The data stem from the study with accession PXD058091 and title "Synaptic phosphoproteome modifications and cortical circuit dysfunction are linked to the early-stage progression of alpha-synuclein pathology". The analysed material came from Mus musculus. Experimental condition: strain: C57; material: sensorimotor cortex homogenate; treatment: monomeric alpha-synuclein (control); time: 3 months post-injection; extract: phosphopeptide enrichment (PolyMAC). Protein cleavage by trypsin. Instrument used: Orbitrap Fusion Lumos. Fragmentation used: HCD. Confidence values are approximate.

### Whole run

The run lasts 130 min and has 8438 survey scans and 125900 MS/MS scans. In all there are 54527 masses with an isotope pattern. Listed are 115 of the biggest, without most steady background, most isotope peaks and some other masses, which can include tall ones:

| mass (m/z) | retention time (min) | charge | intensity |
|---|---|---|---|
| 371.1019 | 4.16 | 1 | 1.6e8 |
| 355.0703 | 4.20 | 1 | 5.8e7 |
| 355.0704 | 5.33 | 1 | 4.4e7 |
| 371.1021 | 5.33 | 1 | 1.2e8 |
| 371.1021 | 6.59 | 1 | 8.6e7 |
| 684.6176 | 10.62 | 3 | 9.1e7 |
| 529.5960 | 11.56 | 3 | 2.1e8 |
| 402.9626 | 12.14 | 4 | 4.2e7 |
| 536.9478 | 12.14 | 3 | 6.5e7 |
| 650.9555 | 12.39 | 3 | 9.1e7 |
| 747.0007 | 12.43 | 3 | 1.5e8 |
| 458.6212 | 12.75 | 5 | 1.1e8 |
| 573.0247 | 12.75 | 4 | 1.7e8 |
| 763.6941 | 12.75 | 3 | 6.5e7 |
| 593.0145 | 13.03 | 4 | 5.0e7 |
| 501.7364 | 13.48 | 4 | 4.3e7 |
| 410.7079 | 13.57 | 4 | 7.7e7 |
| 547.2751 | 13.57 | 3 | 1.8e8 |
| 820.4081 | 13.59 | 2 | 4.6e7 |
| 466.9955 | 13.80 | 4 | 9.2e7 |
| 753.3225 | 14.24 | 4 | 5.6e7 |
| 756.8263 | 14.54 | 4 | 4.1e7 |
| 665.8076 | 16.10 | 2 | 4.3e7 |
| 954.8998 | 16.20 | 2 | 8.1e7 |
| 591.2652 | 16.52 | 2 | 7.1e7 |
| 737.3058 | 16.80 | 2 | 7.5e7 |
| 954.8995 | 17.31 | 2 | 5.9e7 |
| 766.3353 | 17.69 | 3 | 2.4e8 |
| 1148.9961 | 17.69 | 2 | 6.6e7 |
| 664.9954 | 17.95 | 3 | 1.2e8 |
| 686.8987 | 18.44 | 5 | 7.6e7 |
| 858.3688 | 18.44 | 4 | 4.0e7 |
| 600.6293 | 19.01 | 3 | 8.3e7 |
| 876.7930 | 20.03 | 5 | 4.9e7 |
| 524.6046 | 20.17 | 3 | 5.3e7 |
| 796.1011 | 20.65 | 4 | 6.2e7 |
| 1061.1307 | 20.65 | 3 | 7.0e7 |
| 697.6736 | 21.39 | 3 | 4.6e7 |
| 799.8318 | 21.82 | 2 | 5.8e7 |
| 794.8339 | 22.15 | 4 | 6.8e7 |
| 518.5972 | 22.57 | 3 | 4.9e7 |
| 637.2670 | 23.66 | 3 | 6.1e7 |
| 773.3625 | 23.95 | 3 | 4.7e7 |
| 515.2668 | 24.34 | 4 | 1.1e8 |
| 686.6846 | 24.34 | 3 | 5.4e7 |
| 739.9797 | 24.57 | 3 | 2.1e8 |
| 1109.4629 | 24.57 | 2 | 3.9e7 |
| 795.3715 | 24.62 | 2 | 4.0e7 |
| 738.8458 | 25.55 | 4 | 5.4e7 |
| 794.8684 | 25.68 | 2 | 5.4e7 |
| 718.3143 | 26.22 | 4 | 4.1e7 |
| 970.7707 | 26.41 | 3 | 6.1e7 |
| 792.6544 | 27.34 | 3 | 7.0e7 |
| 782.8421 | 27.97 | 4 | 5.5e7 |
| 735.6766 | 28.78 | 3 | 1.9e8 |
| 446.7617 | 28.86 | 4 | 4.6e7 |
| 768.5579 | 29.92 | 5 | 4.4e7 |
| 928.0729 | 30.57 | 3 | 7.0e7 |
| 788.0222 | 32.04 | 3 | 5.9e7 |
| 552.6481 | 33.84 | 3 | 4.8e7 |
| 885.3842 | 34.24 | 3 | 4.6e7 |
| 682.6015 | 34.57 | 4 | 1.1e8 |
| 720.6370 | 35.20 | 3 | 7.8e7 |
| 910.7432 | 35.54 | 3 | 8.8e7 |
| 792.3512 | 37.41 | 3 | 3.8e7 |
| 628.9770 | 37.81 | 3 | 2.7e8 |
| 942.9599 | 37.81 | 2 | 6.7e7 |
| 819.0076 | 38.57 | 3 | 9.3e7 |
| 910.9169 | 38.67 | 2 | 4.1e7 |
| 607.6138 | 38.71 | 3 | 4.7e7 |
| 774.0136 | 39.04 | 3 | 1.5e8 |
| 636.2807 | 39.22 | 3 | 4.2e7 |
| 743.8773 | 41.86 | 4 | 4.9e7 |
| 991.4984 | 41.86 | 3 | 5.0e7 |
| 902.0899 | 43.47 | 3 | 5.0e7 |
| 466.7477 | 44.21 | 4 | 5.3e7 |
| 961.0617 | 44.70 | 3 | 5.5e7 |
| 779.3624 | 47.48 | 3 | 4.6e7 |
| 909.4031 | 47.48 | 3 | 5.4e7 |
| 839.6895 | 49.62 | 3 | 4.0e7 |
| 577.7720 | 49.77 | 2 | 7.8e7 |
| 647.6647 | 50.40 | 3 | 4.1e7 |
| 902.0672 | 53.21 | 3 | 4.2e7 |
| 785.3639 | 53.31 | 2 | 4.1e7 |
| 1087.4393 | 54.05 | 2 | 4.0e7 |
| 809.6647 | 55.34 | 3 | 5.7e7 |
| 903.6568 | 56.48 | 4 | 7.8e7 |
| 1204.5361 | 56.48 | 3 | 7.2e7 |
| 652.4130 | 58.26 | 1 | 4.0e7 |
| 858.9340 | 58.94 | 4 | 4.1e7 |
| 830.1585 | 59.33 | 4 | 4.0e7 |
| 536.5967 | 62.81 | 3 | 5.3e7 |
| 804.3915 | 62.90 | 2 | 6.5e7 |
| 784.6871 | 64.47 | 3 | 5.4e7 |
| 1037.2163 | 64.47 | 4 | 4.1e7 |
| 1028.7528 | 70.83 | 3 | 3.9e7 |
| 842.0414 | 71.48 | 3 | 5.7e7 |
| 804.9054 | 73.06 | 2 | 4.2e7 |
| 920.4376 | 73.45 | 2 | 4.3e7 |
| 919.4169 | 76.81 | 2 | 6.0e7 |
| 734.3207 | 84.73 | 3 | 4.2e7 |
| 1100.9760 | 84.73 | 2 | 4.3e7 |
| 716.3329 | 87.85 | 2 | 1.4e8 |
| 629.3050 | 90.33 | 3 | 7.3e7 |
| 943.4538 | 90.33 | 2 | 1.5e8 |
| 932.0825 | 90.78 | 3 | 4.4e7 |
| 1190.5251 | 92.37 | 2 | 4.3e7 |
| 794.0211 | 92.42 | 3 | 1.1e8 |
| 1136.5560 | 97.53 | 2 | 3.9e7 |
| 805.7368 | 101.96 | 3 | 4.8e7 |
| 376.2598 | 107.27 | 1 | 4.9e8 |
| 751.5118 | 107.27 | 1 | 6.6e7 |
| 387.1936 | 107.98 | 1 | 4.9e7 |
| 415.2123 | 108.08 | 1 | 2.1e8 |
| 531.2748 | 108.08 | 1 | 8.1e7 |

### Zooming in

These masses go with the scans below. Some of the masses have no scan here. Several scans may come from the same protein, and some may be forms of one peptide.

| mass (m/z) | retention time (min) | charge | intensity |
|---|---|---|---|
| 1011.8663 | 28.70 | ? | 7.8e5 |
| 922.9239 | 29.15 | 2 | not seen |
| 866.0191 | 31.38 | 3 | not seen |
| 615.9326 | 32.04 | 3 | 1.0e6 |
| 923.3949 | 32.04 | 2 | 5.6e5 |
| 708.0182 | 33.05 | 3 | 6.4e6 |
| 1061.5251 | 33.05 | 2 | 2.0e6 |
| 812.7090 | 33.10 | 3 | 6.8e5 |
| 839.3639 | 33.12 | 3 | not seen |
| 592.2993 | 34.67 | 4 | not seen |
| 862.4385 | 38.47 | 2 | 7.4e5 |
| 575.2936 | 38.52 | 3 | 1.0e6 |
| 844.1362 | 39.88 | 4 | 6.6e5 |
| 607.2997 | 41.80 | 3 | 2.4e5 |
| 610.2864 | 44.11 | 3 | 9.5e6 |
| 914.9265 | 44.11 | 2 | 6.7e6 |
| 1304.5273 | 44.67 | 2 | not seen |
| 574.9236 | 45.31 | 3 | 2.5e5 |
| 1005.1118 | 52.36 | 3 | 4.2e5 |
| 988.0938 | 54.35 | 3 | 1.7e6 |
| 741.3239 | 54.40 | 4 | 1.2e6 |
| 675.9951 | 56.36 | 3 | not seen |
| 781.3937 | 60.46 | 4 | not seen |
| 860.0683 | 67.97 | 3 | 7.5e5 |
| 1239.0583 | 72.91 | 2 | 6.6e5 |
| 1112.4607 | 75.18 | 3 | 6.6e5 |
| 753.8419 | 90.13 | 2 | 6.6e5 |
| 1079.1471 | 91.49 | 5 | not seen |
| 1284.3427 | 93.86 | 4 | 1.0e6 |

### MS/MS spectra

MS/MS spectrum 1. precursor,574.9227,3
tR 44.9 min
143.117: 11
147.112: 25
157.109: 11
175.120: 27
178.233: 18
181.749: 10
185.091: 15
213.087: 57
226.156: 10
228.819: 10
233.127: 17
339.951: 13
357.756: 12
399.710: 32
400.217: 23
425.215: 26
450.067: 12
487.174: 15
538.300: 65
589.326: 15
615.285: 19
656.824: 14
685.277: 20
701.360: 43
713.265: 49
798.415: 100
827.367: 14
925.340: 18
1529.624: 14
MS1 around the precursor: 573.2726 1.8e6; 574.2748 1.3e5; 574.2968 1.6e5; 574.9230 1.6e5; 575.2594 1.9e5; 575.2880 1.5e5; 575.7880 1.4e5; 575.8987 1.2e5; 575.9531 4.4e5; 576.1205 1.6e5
Identified fragments:
y1	175.120
y3	425.215
y4	538.300
y5	701.360
y6	798.415
y6++	399.710
b3	487.174
b5	713.265
b7	925.340
y1-H2O	157.109
b5-H3PO4	615.285
b7-H3PO4	827.367
PD-CO internal	185.091
PD internal	213.087
Possible sequences: {"YRS(+79.97)PEPDPYLSYR": "98%"}
Source protein: Dual specificity protein kinase CLK3 (Clk3, O35492)

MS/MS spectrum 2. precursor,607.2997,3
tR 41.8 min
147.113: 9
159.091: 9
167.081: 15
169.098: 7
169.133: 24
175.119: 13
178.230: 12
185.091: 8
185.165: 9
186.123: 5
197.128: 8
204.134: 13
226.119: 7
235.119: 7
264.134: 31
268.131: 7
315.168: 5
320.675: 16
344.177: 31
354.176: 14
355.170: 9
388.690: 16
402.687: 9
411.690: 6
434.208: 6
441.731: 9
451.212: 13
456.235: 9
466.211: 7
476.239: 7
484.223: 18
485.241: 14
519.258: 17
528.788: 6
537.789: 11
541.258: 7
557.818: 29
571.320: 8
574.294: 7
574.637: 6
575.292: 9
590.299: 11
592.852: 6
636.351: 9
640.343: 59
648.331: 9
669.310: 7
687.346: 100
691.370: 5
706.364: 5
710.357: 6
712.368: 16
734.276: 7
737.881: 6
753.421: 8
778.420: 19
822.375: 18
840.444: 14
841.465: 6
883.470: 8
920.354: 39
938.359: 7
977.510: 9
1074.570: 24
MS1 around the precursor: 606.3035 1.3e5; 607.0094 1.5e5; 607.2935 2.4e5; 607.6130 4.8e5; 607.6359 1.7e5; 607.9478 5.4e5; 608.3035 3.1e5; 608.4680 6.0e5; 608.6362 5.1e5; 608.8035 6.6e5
Identified fragments:
y1	175.119
y6	640.343
y6++	320.675
y7	753.421
y9	977.510
y10	1074.570
y10++	537.789
y15++	778.420
y10-H2O++	528.788
b2-H3PO4	167.081
b3-H3PO4	264.134
b7-H3PO4	648.331
b9-H3PO4++	441.731
b10-H3PO4++	485.241
p-H3PO4+++	574.637
Possible sequences: {"S(+79.97)PPSTPVPHSLPPSPSR": "85%"}
Source protein: Sickle tail protein (Skt, A2AQ25)

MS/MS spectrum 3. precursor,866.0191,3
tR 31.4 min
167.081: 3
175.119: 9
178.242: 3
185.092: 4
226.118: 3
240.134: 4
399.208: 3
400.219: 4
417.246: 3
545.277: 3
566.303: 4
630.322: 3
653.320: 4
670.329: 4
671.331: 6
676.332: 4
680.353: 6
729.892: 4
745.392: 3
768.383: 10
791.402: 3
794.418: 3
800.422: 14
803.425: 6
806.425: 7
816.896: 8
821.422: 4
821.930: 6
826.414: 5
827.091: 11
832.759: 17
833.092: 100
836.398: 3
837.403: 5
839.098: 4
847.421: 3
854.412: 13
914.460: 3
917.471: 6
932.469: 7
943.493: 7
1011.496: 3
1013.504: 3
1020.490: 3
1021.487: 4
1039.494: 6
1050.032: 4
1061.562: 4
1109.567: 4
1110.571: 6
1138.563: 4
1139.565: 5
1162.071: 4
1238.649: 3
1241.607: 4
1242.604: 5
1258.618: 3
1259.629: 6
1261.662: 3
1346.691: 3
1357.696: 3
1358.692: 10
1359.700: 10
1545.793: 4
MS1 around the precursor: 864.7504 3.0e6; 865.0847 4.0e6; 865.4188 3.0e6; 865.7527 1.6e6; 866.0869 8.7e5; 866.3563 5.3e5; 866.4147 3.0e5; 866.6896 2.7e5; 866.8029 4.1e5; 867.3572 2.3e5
Identified fragments:
y1	175.119
y5	545.277
y7	745.392
y9	943.493
b3	240.134
Possible sequences: {"AAPT(+79.97)TS(+79.97)SSSSPPSPAS(+79.97)PTSLNQGAR": "10%", "AAPTT(+79.97)S(+79.97)SSSSPPSPAS(+79.97)PTSLNQGAR": "10%", "AAPT(+79.97)T(+79.97)SSSSSPPSPAS(+79.97)PTSLNQGAR": "5%", "AAPT(+79.97)TS(+79.97)SSSS(+79.97)PPSPASPTSLNQGAR": "5%"}
Source protein: Sickle tail protein (Skt, A2AQ25), if the peptide is right

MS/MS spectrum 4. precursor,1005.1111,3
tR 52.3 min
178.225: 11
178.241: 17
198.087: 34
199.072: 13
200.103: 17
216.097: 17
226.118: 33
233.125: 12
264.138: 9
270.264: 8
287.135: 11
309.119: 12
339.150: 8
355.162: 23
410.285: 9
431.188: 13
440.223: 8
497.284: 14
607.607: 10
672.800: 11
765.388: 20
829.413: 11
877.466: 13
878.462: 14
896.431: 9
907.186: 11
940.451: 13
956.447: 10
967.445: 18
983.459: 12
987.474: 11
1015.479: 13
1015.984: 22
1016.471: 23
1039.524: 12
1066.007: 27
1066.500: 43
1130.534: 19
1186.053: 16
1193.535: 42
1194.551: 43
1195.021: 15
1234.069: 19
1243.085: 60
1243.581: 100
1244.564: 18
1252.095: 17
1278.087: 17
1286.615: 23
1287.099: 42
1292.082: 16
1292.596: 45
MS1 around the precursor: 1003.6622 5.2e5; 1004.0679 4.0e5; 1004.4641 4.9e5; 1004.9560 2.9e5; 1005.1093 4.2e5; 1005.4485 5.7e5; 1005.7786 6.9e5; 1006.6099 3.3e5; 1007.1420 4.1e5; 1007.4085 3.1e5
Identified fragments:
y7	765.388
y9	967.445
y11	1193.535
b3	216.097
b5	431.188
y19-H3PO4++	1015.479
y20-H3PO4++	1066.007
y21-H3PO4++	1130.534
y22-H3PO4++	1194.551
y23-H3PO4++	1243.085
b3-H2O	198.087
SAQ internal	287.135
PQE internal	355.162
y19-H3PO4++ isotope	1015.984
y20-H3PO4++ isotope	1066.500
y23-H3PO4++ isotope	1243.581
Possible sequences: {"GSAQSPQETGEISRPQS(+79.97)PESDRDIFGAS": "75%", "GSAQSPQETGEIS(+79.97)RPQSPESDRDIFGAS": "10%"}
Source protein: Voltage-gated delayed rectifier potassium channel KCNH1 (Kcnh1, Q60603)

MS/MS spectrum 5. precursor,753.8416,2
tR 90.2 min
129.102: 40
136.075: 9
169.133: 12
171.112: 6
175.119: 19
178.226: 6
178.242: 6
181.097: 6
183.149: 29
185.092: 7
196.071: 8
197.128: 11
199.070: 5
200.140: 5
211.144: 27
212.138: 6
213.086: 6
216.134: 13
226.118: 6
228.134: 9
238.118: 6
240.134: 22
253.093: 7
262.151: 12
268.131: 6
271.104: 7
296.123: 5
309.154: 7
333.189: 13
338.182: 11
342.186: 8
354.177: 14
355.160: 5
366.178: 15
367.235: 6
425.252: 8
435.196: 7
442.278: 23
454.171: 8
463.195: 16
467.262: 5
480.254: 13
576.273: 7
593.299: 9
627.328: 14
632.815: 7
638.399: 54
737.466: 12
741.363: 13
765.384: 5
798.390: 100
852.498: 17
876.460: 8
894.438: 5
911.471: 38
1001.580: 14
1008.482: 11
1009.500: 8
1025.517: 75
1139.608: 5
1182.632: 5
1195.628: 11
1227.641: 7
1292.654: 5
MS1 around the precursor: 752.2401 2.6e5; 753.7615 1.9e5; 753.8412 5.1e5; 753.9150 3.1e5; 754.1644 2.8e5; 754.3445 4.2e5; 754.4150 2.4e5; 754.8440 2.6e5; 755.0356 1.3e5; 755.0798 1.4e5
Identified fragments:
y1	175.119
y2	262.151
y3	333.189
y4	480.254
y5	627.328
y6	741.363
y7	798.390
y8	911.471
y9	1025.517
y11	1195.628
y8-NH3	894.438
y9-NH3	1008.482
y12-H3PO4++	632.815
b4-H3PO4	271.104
FFA internal	366.178
Possible sequences: {"GSS(+79.97)GLNLGNFFASR": "80%", "GS(+79.97)SGLNLGNFFASR": "20%"}
Source protein: Peptidyl-glycine alpha-amidating monooxygenase (Pam, P97467)

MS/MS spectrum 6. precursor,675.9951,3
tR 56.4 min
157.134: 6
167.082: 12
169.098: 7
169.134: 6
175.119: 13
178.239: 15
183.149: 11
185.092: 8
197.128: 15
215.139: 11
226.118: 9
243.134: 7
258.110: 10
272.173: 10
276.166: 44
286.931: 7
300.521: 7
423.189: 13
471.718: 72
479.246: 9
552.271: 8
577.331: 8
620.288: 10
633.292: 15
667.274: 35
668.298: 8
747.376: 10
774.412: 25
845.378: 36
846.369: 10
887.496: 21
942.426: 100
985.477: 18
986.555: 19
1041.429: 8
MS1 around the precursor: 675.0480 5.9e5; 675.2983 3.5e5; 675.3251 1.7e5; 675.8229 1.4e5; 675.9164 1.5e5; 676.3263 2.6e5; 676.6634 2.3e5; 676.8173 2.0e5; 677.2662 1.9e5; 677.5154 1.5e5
Identified fragments:
y1	175.119
y2	276.166
y5	633.292
y7	845.378
y7++	423.189
y8	942.426
y8++	471.718
b5	577.331
b8	985.477
b7-H3PO4	774.412
b8-H3PO4	887.496
b9-H3PO4	986.555
VP-CO internal	169.134
VP internal	197.128
LT internal	215.139
Possible sequences: {"KYLTAS(+79.97)QLVPPDNQDTR": "90%", "KYLT(+79.97)ASQLVPPDNQDTR": "10%"}
Source protein: Phosphatidylinositol 4-kinase alpha (Pi4ka, E9Q3L2)

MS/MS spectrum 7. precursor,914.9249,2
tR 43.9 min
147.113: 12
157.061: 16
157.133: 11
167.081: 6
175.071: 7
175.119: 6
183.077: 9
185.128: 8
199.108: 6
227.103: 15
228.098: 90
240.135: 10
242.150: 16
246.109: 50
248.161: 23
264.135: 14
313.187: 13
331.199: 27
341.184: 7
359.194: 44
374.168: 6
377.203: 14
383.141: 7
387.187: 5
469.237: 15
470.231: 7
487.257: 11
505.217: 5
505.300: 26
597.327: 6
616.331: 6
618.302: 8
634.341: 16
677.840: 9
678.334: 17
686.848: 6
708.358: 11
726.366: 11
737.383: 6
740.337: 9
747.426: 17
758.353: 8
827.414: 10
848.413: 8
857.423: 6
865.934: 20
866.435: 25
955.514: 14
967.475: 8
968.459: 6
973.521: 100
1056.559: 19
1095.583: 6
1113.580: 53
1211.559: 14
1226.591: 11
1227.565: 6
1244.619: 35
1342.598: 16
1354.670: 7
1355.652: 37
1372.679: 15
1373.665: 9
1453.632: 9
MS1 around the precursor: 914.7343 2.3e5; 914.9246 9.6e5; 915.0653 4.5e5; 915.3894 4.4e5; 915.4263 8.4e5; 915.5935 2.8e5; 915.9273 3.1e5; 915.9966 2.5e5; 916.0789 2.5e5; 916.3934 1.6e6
Identified fragments:
y1	147.113
y2	248.161
y3	377.203
y4	505.300
y5	634.341
y6	747.426
y8	973.521
y10	1211.559
y11	1342.598
b2	175.071
b3	246.109
b4	359.194
b5	487.257
y5-H2O	616.331
y8-H2O	955.514
y9-H3PO4	1056.559
y10-H3PO4	1113.580
y11-H3PO4	1244.619
y12-H3PO4	1372.679
y12-NH3	1453.632
y12-H3PO4++	686.848
b2-H2O	157.061
b3-H2O	228.098
b4-H2O	341.184
b5-H2O	469.237
b8-H3PO4	758.353
b13-H3PO4	1354.670
b13-H3PO4++	677.840
a4	331.199
p-H3PO4++	865.934
AI-CO internal	157.133
AI internal	185.128
PE-CO internal	199.108
PE internal	227.103
IQ internal	242.150
AIQ internal	313.187
EKE internal	387.187
PELEK internal	597.327
PELEKE internal	726.366
p-H3PO4++ isotope	866.435
Possible sequences: {"SSAIQMGT(+79.97)PELEKETK": "99%"}
Source protein: A-kinase anchor protein 5 (Akap5, D3YVF0)

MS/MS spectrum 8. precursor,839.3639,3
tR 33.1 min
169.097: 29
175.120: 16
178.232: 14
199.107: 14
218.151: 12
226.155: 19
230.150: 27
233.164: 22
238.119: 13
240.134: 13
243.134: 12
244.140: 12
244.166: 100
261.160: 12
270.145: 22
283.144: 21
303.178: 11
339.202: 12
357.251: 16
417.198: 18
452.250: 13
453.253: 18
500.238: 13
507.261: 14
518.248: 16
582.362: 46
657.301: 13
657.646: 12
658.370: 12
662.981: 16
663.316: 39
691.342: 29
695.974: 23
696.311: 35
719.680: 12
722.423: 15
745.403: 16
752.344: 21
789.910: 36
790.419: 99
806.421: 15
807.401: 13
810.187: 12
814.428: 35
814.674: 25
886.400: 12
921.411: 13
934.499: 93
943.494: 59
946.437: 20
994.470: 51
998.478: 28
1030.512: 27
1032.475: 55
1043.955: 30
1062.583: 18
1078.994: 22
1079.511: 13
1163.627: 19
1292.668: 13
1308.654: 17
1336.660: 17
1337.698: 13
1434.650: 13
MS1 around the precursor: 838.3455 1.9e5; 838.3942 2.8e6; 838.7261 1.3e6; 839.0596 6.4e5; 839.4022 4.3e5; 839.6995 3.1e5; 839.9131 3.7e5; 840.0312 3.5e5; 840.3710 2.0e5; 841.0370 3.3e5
Identified fragments:
y1	175.120
y3	303.178
y6	658.370
y7	745.403
y9	943.494
b3	240.134
Possible sequences: {"AAPTTSSSSS(+79.97)PPSPAS(+79.97)PTSLNQGAR": "20%", "AAPTTSSSSSPPS(+79.97)PAS(+79.97)PTSLNQGAR": "20%", "AAPTTS(+79.97)SSSSPPSPAS(+79.97)PTSLNQGAR": "5%", "AAPTTSSSS(+79.97)SPPSPAS(+79.97)PTSLNQGAR": "5%"}
Source protein: Sickle tail protein (Skt, A2AQ25), if the peptide is right

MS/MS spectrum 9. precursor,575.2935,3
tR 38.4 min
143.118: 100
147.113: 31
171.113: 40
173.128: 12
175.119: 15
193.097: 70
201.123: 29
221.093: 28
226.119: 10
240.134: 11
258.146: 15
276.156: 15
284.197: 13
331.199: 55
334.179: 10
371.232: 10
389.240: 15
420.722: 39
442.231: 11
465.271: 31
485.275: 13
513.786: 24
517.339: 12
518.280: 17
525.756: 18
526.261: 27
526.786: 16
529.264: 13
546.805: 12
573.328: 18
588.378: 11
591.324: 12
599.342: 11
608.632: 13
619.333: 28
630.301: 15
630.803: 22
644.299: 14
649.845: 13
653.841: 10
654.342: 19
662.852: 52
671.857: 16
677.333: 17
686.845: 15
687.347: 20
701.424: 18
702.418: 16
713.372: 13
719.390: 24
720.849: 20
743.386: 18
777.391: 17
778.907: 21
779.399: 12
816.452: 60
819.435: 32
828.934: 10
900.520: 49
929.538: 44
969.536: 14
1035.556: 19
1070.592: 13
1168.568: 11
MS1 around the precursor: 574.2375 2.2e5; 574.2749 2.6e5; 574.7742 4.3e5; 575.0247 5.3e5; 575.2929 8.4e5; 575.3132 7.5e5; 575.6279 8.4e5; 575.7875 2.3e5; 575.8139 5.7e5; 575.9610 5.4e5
Identified fragments:
y1	147.113
y2	276.156
y3	389.240
y4	517.339
y5	588.378
y6	702.418
y8	900.520
y10	1168.568
y12++	677.333
y13++	720.849
y14++	777.391
b2	171.113
b3	284.197
b4	371.232
y2-H2O	258.146
y9-H3PO4	969.536
y9-H3PO4++	485.275
y9-NH3++	525.756
y10-H3PO4	1070.592
y13-H3PO4++	671.857
b13-H3PO4++	619.333
a2	143.118
Possible sequences: {"GLLSGQTS(+79.97)PTNAKLEK": "99%"}
Source protein: BLOC-1-related complex subunit 5 (Borcs5, Q9D920)
Likely also present: GYLDKLEPSK/2 at m/z 575.31, with b2 221.093, y3 331.199, b3 334.179, y5 573.328, y6 701.424, y7 816.452, b7 819.435, y8 929.538

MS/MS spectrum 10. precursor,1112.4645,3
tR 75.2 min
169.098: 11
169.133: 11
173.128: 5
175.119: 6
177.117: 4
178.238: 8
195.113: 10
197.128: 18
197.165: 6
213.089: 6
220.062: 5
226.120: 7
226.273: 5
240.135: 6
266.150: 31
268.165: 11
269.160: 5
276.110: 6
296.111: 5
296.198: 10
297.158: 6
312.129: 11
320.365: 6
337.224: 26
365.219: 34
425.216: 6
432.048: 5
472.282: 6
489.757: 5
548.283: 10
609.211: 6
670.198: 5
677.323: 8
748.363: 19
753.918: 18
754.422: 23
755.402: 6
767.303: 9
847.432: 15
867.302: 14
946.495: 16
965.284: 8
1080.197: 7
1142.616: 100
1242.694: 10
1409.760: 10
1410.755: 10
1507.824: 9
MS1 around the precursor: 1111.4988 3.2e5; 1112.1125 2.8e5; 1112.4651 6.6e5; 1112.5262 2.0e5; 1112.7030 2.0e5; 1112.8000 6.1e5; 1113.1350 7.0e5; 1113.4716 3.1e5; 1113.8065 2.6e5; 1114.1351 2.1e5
Identified fragments:
y1	175.119
y5	548.283
y6	677.323
y7	748.363
y8	847.432
y9	946.495
y11	1142.616
y14	1409.760
y15++	753.918
b6	767.303
a2	296.111
PPA internal	266.150
PAV internal	268.165
VPV internal	296.198
PPAV internal	365.219
y15++ isotope	754.422
y14 isotope	1410.755
Possible sequences: {"C(+57.02)YSVQEPS(+79.97)EDS(+79.97)EEEPPAVPVVVAESQSAR": "70%", "C(+57.02)YS(+79.97)VQEPS(+79.97)EDSEEEPPAVPVVVAESQSAR": "5%"}
Source protein: Serine/threonine-protein kinase LMTK1 (Aatk, Q80YE4), if the peptide is right

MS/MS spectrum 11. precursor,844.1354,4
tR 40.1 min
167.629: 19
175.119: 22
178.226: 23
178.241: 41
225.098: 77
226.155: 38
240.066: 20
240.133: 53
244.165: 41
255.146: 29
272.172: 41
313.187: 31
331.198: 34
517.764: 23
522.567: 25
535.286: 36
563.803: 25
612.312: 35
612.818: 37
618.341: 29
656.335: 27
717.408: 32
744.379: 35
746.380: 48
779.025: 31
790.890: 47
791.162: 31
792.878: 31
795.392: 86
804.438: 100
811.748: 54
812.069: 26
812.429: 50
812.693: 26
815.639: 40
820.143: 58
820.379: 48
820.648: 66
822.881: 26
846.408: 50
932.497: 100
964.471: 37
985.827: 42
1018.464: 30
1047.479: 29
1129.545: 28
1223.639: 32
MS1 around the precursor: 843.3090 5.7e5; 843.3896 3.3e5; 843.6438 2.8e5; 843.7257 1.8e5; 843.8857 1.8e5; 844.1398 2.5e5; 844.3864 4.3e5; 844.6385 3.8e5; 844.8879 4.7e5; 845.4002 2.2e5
Identified fragments:
y1	175.119
y2	272.172
y5	618.341
y6	717.408
y7	804.438
y8	932.497
y9++	535.286
y11	1223.639
y11++	612.312
y14++	792.878
b2	225.098
y2-NH3	255.146
b15-H3PO4++	846.408
y11++ isotope	612.818
Possible sequences: {"HSGIQDSQKEQDLRS(+79.97)PPS(+79.97)PGHQSVQAFPR": "60%", "HSGIQDS(+79.97)QKEQDLRSPPS(+79.97)PGHQSVQAFPR": "20%"}
Source protein: Serine/threonine-protein kinase LMTK1 (Aatk, Q80YE4), if the peptide is right

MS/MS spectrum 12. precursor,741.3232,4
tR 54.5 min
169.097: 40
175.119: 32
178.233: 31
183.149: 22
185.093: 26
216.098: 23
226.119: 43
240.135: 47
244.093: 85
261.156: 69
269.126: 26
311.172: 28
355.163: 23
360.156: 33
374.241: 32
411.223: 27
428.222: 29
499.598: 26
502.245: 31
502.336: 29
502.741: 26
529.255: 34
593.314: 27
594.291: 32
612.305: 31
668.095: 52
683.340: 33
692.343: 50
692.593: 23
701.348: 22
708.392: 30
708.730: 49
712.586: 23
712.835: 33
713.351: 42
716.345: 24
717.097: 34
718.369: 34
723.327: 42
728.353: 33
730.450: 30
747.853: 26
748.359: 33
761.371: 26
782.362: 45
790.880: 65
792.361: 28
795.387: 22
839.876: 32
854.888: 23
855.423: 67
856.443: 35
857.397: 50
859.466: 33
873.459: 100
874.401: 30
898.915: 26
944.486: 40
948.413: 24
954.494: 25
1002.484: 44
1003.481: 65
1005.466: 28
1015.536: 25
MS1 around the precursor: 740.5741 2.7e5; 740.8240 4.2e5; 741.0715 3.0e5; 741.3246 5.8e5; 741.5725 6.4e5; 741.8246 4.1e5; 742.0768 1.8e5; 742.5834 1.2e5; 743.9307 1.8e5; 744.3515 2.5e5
Identified fragments:
y3	261.156
y4	374.241
y5	502.336
y7	730.450
y13++	747.853
b3	244.093
b8	728.353
b9	857.397
b11++	529.255
y11-H3PO4++	593.314
y14-H3PO4++	782.362
y15-H3PO4++	839.876
a3	216.098
y13++ isotope	748.359
Possible sequences: {"GDAAGDKLELSEDS(+79.97)PNS(+79.97)EQELDKIGGK": "90%"}
Source protein: Sickle tail protein (Skt, A2AQ25)

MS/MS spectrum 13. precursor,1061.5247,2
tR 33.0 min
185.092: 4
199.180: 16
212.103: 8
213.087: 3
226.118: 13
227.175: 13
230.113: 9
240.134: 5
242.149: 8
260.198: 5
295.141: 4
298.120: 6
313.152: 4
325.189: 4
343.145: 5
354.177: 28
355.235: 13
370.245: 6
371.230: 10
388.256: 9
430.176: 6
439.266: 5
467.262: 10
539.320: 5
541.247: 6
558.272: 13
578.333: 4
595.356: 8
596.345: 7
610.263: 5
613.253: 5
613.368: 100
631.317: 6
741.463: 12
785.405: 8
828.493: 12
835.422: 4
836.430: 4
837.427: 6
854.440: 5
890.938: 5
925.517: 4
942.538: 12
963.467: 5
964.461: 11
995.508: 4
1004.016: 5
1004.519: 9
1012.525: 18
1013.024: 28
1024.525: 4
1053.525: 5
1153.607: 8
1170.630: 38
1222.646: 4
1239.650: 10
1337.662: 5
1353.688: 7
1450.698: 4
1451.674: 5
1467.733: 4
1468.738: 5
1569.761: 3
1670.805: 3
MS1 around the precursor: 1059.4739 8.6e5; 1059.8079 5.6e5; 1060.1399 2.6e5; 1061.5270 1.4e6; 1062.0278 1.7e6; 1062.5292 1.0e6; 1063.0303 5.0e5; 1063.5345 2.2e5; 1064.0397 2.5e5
Identified fragments:
y2	260.198
y3	388.256
y5	613.368
y6	741.463
y7	828.493
y8	942.538
y10	1170.630
y12	1451.674
b2	227.175
b3	355.235
y3-H2O	370.245
y3-NH3	371.230
y5-NH3	596.345
y8-NH3	925.517
y10-NH3	1153.607
y11-H3PO4	1239.650
y12-H3PO4	1353.688
y13-H3PO4	1467.733
y15-H3PO4++	835.422
b5-H2O	539.320
b8-H3PO4	854.440
a2	199.180
QT-H2O internal	212.103
PQ internal	226.118
QT internal	230.113
LQ internal	242.149
PMN internal	343.145
PQQ internal	354.177
PMNS internal	430.176
PQQI internal	467.262
PMNSK internal	558.272
y13-H3PO4 isotope	1468.738
Possible sequences: {"LLQTTNNS(+79.97)PMNSKPQQIK": "99%"}
Source protein: GTP-binding protein 1 (Gtpbp1, O08582)

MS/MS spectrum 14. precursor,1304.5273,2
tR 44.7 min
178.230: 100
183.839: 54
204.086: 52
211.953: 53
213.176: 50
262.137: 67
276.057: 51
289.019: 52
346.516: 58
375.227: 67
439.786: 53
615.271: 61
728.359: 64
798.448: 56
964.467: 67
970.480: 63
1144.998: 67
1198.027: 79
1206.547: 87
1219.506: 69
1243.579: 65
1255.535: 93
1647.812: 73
Identified fragments:
y2	262.137
y3	375.227
b7	615.271
b8	728.359
b10	970.480
Possible sequences: {"GDAAGDKLELS(+79.97)EDS(+79.97)PNSEQELDK isolated at M+1": "25%", "GDAAGDKLELSEDS(+79.97)PNS(+79.97)EQELDK isolated at M+1": "25%", "GDAAGDKLELS(+79.97)EDSPNS(+79.97)EQELDK isolated at M+1": "10%"}
Source protein: Sickle tail protein (Skt, A2AQ25), if the peptide is right

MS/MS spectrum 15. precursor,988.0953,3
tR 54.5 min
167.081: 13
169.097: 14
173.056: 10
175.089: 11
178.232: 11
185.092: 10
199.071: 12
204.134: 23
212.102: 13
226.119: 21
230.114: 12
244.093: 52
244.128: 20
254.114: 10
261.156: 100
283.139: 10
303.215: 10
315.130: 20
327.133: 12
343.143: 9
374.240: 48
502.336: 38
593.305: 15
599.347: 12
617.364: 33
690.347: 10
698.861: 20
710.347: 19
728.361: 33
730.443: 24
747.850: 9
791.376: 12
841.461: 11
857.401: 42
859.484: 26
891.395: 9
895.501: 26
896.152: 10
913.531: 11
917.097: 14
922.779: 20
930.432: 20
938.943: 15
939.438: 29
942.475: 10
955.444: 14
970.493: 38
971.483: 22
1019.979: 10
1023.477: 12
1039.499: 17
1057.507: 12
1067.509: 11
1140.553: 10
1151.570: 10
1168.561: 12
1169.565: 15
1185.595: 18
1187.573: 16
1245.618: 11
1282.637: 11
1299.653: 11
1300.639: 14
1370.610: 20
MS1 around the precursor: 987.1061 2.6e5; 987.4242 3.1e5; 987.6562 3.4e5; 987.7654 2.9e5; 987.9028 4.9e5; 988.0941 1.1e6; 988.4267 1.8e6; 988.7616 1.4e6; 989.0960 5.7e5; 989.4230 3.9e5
The same neutral mass as scan 12, in a different charge state and at about the same time. Shared peaks include that scan's b3, b8, b9, y3, y4, y5, y7 and y13++.
Identified fragments:
y2	204.134
y3	261.156
y4	374.240
y5	502.336
y6	617.364
y7	730.443
y8	859.484
y13++	747.850
b2	173.056
b3	244.093
b4	315.130
b8	728.361
b9	857.401
b10	970.493
b11	1057.507
y3-NH3	244.128
y6-H2O	599.347
y11-H3PO4++	593.305
y12-H3PO4	1299.653
y13-H3PO4++	698.861
b8-H2O	710.347
b11-H2O	1039.499
b14-H3PO4	1370.610
PN internal	212.102
Possible sequences: {"GDAAGDKLELSEDS(+79.97)PNS(+79.97)EQELDKIGGK": "85%", "GDAAGDKLELS(+79.97)EDSPNS(+79.97)EQELDKIGGK": "15%"}
Source protein: Sickle tail protein (Skt, A2AQ25)

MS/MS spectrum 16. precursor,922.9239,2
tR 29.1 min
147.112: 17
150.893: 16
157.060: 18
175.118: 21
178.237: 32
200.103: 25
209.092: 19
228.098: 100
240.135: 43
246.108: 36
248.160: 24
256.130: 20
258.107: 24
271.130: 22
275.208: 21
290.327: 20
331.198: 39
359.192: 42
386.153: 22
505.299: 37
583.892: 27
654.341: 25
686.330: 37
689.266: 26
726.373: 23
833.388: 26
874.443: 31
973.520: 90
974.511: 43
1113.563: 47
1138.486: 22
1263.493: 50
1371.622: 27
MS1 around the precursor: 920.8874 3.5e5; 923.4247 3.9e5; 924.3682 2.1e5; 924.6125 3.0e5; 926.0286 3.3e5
Relative to scan 7, this peptide measures about 16.00 Da heavier. The peaks in common include scan 7's b3, b4, y1, y2, y4 and y8.
Identified fragments:
y1	147.112
y2	248.160
y4	505.299
y8	973.520
b3	246.108
b4	359.192
b2-H2O	157.060
b3-H2O	228.098
a4	331.198
Possible sequences: {"SSAIQM(+15.99)GT(+79.97)PELEKETK": "90%"}
Source protein: A-kinase anchor protein 5 (Akap5, D3YVF0)

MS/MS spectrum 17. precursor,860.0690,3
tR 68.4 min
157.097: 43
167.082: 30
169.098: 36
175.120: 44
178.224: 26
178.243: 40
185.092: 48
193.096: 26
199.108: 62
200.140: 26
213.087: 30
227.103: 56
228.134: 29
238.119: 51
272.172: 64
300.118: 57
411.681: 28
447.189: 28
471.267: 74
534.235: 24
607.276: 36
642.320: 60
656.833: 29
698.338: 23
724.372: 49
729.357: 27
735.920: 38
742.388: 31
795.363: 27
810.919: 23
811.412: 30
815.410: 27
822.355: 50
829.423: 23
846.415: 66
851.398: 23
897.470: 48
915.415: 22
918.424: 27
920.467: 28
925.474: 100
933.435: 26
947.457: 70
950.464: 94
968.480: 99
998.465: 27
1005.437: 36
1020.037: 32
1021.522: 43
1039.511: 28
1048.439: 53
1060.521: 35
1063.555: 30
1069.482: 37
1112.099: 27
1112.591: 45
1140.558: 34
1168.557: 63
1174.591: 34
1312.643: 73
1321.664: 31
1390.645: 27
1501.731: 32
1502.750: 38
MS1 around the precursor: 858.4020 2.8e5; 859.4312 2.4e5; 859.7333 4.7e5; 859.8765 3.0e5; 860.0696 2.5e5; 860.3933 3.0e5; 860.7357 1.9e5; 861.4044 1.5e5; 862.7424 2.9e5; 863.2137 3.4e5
Identified fragments:
y1	175.120
y5	471.267
y8	822.355
y8++	411.681
y10	1048.439
b6	642.320
b7	729.357
b9	925.474
y8-H3PO4	724.372
y10-H3PO4	950.464
y11-H3PO4	1021.522
b18-NH3++	918.424
DSP internal	300.118
Possible sequences: {"SRSPVDSPVPASMFAPEPSS(+79.97)PGAAR isolated at M+1": "80%", "SRSPVDSPVPASMFAPEPS(+79.97)SPGAAR isolated at M+1": "10%"}
Source protein: GTP-binding protein 1 (Gtpbp1, O08582)

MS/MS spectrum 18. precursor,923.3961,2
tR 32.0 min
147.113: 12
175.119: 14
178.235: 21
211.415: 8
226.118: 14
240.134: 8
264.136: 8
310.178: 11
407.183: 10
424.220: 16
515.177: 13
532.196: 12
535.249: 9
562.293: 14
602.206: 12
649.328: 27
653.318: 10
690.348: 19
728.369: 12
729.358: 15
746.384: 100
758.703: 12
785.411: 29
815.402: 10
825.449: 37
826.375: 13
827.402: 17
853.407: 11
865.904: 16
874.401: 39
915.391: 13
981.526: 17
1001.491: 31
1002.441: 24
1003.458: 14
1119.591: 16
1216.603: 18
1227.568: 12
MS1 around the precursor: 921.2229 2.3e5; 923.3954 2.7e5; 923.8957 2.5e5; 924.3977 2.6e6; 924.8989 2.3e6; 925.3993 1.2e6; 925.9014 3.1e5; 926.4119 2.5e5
Identified fragments:
y1	147.113
y2	310.178
y3	424.220
y5	649.328
y6	746.384
y9	1227.568
b6	532.196
y4-NH3	535.249
y6-NH3	729.358
y7-H3PO4	815.402
y8-H3PO4	1001.491
y10-H3PO4	1216.603
b6-NH3	515.177
b7-NH3	602.206
b9-H2O	915.391
b10-H3PO4	1002.441
p-H3PO4++	874.401
PQ internal	226.118
Possible sequences: {"GSSDNASKWS(+79.97)PPQNYK": "99%"}
Source protein: Abscission/NoCut checkpoint regulator (Zfyve19, Q9DAZ9)

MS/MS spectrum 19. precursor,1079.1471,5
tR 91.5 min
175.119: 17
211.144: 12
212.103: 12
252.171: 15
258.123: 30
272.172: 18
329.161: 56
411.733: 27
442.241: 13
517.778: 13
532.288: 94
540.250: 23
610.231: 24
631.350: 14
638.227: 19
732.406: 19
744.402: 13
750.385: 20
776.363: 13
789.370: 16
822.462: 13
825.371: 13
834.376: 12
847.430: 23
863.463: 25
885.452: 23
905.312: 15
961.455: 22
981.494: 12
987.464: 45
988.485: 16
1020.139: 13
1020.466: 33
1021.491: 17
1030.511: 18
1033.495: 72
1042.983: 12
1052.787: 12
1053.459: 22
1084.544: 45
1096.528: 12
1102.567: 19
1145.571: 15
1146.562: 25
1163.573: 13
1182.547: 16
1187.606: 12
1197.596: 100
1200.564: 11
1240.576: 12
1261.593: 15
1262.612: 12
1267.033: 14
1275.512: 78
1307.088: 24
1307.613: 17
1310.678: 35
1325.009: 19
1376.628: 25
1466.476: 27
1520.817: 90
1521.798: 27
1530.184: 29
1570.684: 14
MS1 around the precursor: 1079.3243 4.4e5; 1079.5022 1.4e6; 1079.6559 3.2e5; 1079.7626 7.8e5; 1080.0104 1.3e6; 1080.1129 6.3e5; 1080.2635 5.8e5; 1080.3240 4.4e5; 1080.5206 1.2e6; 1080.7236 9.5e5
Identified fragments: no ion series assigned
Possible sequences: no confident match

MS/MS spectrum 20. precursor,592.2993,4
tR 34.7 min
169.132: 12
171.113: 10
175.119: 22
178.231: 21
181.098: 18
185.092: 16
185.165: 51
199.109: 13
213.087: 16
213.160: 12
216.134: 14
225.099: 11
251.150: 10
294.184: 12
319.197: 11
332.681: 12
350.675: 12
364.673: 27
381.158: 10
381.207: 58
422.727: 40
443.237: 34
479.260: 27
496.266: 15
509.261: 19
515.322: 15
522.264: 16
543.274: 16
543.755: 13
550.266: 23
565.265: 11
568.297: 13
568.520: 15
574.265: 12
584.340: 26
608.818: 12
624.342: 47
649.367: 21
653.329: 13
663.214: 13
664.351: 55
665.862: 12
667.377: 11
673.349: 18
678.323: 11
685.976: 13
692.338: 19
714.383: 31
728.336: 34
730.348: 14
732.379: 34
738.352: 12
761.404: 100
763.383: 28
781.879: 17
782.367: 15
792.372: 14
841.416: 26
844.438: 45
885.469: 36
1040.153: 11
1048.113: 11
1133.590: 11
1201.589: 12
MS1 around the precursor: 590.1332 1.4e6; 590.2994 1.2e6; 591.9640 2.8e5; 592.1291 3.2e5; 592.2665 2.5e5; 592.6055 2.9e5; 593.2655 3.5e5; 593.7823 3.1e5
Identified fragments:
y1	175.119
y4	496.266
y6	664.351
y6++	332.681
y7	761.404
y7++	381.207
y14++	763.383
y14+++	509.261
y19+++	692.338
b6	728.336
b6++	364.673
b7	841.416
b18+++	653.329
y5-NH3	550.266
y8-H3PO4	844.438
y8-H3PO4++	422.727
y13-H3PO4++	665.862
y14-H3PO4++	714.383
b10-NH3++	568.297
LG internal	171.113
PT-H2O internal	181.098
SP internal	185.092
PT internal	199.109
PD internal	213.087
SK internal	216.134
SH internal	225.099
HL internal	251.150
PTLGSK internal	584.340
Possible sequences: {"KYPDSHLPTLGSKT(+79.97)PPASPHR": "95%"}
Source protein: Sickle tail protein (Skt, A2AQ25)

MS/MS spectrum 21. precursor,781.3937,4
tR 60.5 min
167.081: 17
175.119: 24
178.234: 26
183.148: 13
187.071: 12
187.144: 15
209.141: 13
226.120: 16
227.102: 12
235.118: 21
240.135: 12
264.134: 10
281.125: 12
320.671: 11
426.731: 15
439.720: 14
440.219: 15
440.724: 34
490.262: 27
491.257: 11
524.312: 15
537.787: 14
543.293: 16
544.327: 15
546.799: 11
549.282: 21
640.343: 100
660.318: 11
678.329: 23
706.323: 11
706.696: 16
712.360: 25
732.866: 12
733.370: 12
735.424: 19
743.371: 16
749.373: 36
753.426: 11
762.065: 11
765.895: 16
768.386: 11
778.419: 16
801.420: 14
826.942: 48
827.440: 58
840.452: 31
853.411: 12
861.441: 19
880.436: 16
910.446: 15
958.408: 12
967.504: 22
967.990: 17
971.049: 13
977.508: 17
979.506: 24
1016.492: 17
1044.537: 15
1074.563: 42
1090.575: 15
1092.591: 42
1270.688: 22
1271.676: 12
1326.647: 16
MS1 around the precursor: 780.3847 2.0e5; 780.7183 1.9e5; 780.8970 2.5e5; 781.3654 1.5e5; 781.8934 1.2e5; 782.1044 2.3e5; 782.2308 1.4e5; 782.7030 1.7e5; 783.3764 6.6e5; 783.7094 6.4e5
Compared with scan 2, this peptide measures about 1302.67 Da heavier. Recurring here: that scan's y1, y6, y6++, y7, y9, y10, y10++ and y15++.
Identified fragments:
y1	175.119
y5	543.293
y6	640.343
y6++	320.671
y7	753.426
y8	840.452
y9	977.508
y10	1074.563
y10++	537.787
y12	1270.688
y15++	778.419
y16++	826.942
y17++	910.446
b6	549.282
b8	743.371
b9	880.436
b9++	440.724
b10	979.506
b10++	490.262
b11	1092.591
b11++	546.799
y7-H2O	735.424
y17-H3PO4++	861.441
b17-H3PO4++	827.440
b20-NH3++	1016.492
HP internal	235.118
PPHVI internal	544.327
Possible sequences: {"PGSVAHPPHVIPNS(+79.97)PPSTPVPHSLPPSPSR": "98%"}
Source protein: Sickle tail protein (Skt, A2AQ25)

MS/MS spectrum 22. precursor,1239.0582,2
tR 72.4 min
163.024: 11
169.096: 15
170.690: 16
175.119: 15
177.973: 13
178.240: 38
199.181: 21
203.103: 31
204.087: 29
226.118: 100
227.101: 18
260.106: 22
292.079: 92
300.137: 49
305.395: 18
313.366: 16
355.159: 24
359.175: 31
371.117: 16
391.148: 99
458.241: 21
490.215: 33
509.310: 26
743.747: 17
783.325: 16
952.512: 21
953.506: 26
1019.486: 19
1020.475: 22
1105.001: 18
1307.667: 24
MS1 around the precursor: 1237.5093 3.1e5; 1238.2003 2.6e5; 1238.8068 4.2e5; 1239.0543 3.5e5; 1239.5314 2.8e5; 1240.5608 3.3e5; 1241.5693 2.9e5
Identified fragments: no ion series assigned
Possible sequences: unassigned

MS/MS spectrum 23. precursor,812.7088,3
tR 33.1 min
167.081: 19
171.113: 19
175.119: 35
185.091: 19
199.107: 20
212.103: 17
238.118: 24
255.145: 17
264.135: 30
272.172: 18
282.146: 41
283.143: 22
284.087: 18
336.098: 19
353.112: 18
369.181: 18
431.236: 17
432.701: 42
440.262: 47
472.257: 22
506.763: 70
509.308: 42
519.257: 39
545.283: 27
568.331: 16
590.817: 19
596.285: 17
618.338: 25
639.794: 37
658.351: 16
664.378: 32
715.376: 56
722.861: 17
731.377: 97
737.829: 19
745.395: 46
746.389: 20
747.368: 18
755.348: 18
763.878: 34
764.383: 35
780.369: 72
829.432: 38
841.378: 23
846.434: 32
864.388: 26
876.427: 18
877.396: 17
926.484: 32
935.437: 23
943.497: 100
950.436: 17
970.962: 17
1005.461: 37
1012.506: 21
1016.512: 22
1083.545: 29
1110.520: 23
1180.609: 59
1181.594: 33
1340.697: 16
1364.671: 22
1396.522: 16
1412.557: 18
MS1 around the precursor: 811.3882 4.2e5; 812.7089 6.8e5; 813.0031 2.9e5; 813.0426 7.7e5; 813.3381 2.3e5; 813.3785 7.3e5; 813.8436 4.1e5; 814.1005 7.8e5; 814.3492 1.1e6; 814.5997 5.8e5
Identified fragments:
y1	175.119
y4	431.236
y5	545.283
y6	658.351
y7	745.395
y8	846.434
y9	943.497
y9++	472.257
y12++	639.794
y15++	780.369
b10	877.396
y8-NH3	829.432
y9-NH3	926.484
y10-H3PO4	1012.506
y10-H3PO4++	506.763
y11-H3PO4	1083.545
y12-H3PO4	1180.609
y12-H3PO4++	590.817
y14-H3PO4	1364.671
y15-H3PO4++	731.377
SP-H2O internal	167.081
PT-CO internal	171.113
SP internal	185.091
PT internal	199.107
SPP-H2O internal	264.135
SPP internal	282.146
PAS(+79.97) internal	336.098
Possible sequences: {"AAPTTSSSSSPPSPAS(+79.97)PTSLNQGAR": "99%"}
Source protein: Sickle tail protein (Skt, A2AQ25)

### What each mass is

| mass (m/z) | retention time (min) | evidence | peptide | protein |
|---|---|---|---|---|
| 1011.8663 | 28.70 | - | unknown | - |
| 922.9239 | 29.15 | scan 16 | SSAIQM(+15.99)GT(+79.97)PELEKETK | Akap5 |
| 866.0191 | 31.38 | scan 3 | AAPT(+79.97)TS(+79.97)SSSSPPSPAS(+79.97)PTSLNQGAR (only a guess) | Skt, if the peptide is right |
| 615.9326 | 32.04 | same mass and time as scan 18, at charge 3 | GSSDNASKWS(+79.97)PPQNYK | Zfyve19 |
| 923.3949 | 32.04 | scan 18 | GSSDNASKWS(+79.97)PPQNYK | Zfyve19 |
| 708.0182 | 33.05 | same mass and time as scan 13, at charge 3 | LLQTTNNS(+79.97)PMNSKPQQIK | Gtpbp1 |
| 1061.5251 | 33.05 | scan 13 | LLQTTNNS(+79.97)PMNSKPQQIK | Gtpbp1 |
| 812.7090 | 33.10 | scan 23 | AAPTTSSSSSPPSPAS(+79.97)PTSLNQGAR | Skt |
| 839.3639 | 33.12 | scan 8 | AAPTTSSSSS(+79.97)PPSPAS(+79.97)PTSLNQGAR (only a guess) | Skt, if the peptide is right |
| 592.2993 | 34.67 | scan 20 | KYPDSHLPTLGSKT(+79.97)PPASPHR | Skt |
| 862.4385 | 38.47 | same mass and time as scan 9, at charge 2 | GLLSGQTS(+79.97)PTNAKLEK | Borcs5 |
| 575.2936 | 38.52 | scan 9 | GLLSGQTS(+79.97)PTNAKLEK | Borcs5 |
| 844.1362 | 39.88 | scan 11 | HSGIQDSQKEQDLRS(+79.97)PPS(+79.97)PGHQSVQAFPR (uncertain) | Aatk, if the peptide is right |
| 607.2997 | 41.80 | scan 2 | S(+79.97)PPSTPVPHSLPPSPSR | Skt |
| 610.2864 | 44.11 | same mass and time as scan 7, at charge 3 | SSAIQMGT(+79.97)PELEKETK | Akap5 |
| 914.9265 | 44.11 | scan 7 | SSAIQMGT(+79.97)PELEKETK | Akap5 |
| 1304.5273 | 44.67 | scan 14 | GDAAGDKLELS(+79.97)EDS(+79.97)PNSEQELDK isolated at M+1 (only a guess) | Skt, if the peptide is right |
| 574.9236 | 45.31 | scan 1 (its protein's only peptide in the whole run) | YRS(+79.97)PEPDPYLSYR | Clk3 (rests on one peptide) |
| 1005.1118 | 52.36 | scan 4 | GSAQSPQETGEISRPQS(+79.97)PESDRDIFGAS (site uncertain) | Kcnh1 |
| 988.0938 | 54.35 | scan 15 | GDAAGDKLELSEDS(+79.97)PNS(+79.97)EQELDKIGGK (site uncertain) | Skt |
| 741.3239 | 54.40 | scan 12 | GDAAGDKLELSEDS(+79.97)PNS(+79.97)EQELDKIGGK | Skt |
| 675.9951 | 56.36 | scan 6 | KYLTAS(+79.97)QLVPPDNQDTR (site uncertain) | Pi4ka |
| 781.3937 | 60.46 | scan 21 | PGSVAHPPHVIPNS(+79.97)PPSTPVPHSLPPSPSR | Skt |
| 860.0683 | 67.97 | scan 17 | SRSPVDSPVPASMFAPEPSS(+79.97)PGAAR isolated at M+1 (site uncertain) | Gtpbp1 |
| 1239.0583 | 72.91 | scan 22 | unknown | - |
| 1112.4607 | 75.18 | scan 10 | C(+57.02)YSVQEPS(+79.97)EDS(+79.97)EEEPPAVPVVVAESQSAR (uncertain) | Aatk, if the peptide is right |
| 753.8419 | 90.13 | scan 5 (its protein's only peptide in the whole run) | GSS(+79.97)GLNLGNFFASR (site uncertain) | Pam (rests on one peptide) |
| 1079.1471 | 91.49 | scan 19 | unknown | - |
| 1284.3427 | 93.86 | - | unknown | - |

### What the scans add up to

- Scans 2, 12, 15, 20, 21 and 23: 5 peptides of Sickle tail protein (Skt, A2AQ25). These scans cover residues 300-329, 457-477, 1022-1048 and 1890-1914 of its 1946 residues. Scans 3, 8 and 14 may belong here too.
- Scans 13 and 17: 2 peptides of GTP-binding protein 1 (Gtpbp1, O08582). These scans cover residues 6-30 and 573-590 of its 668 residues.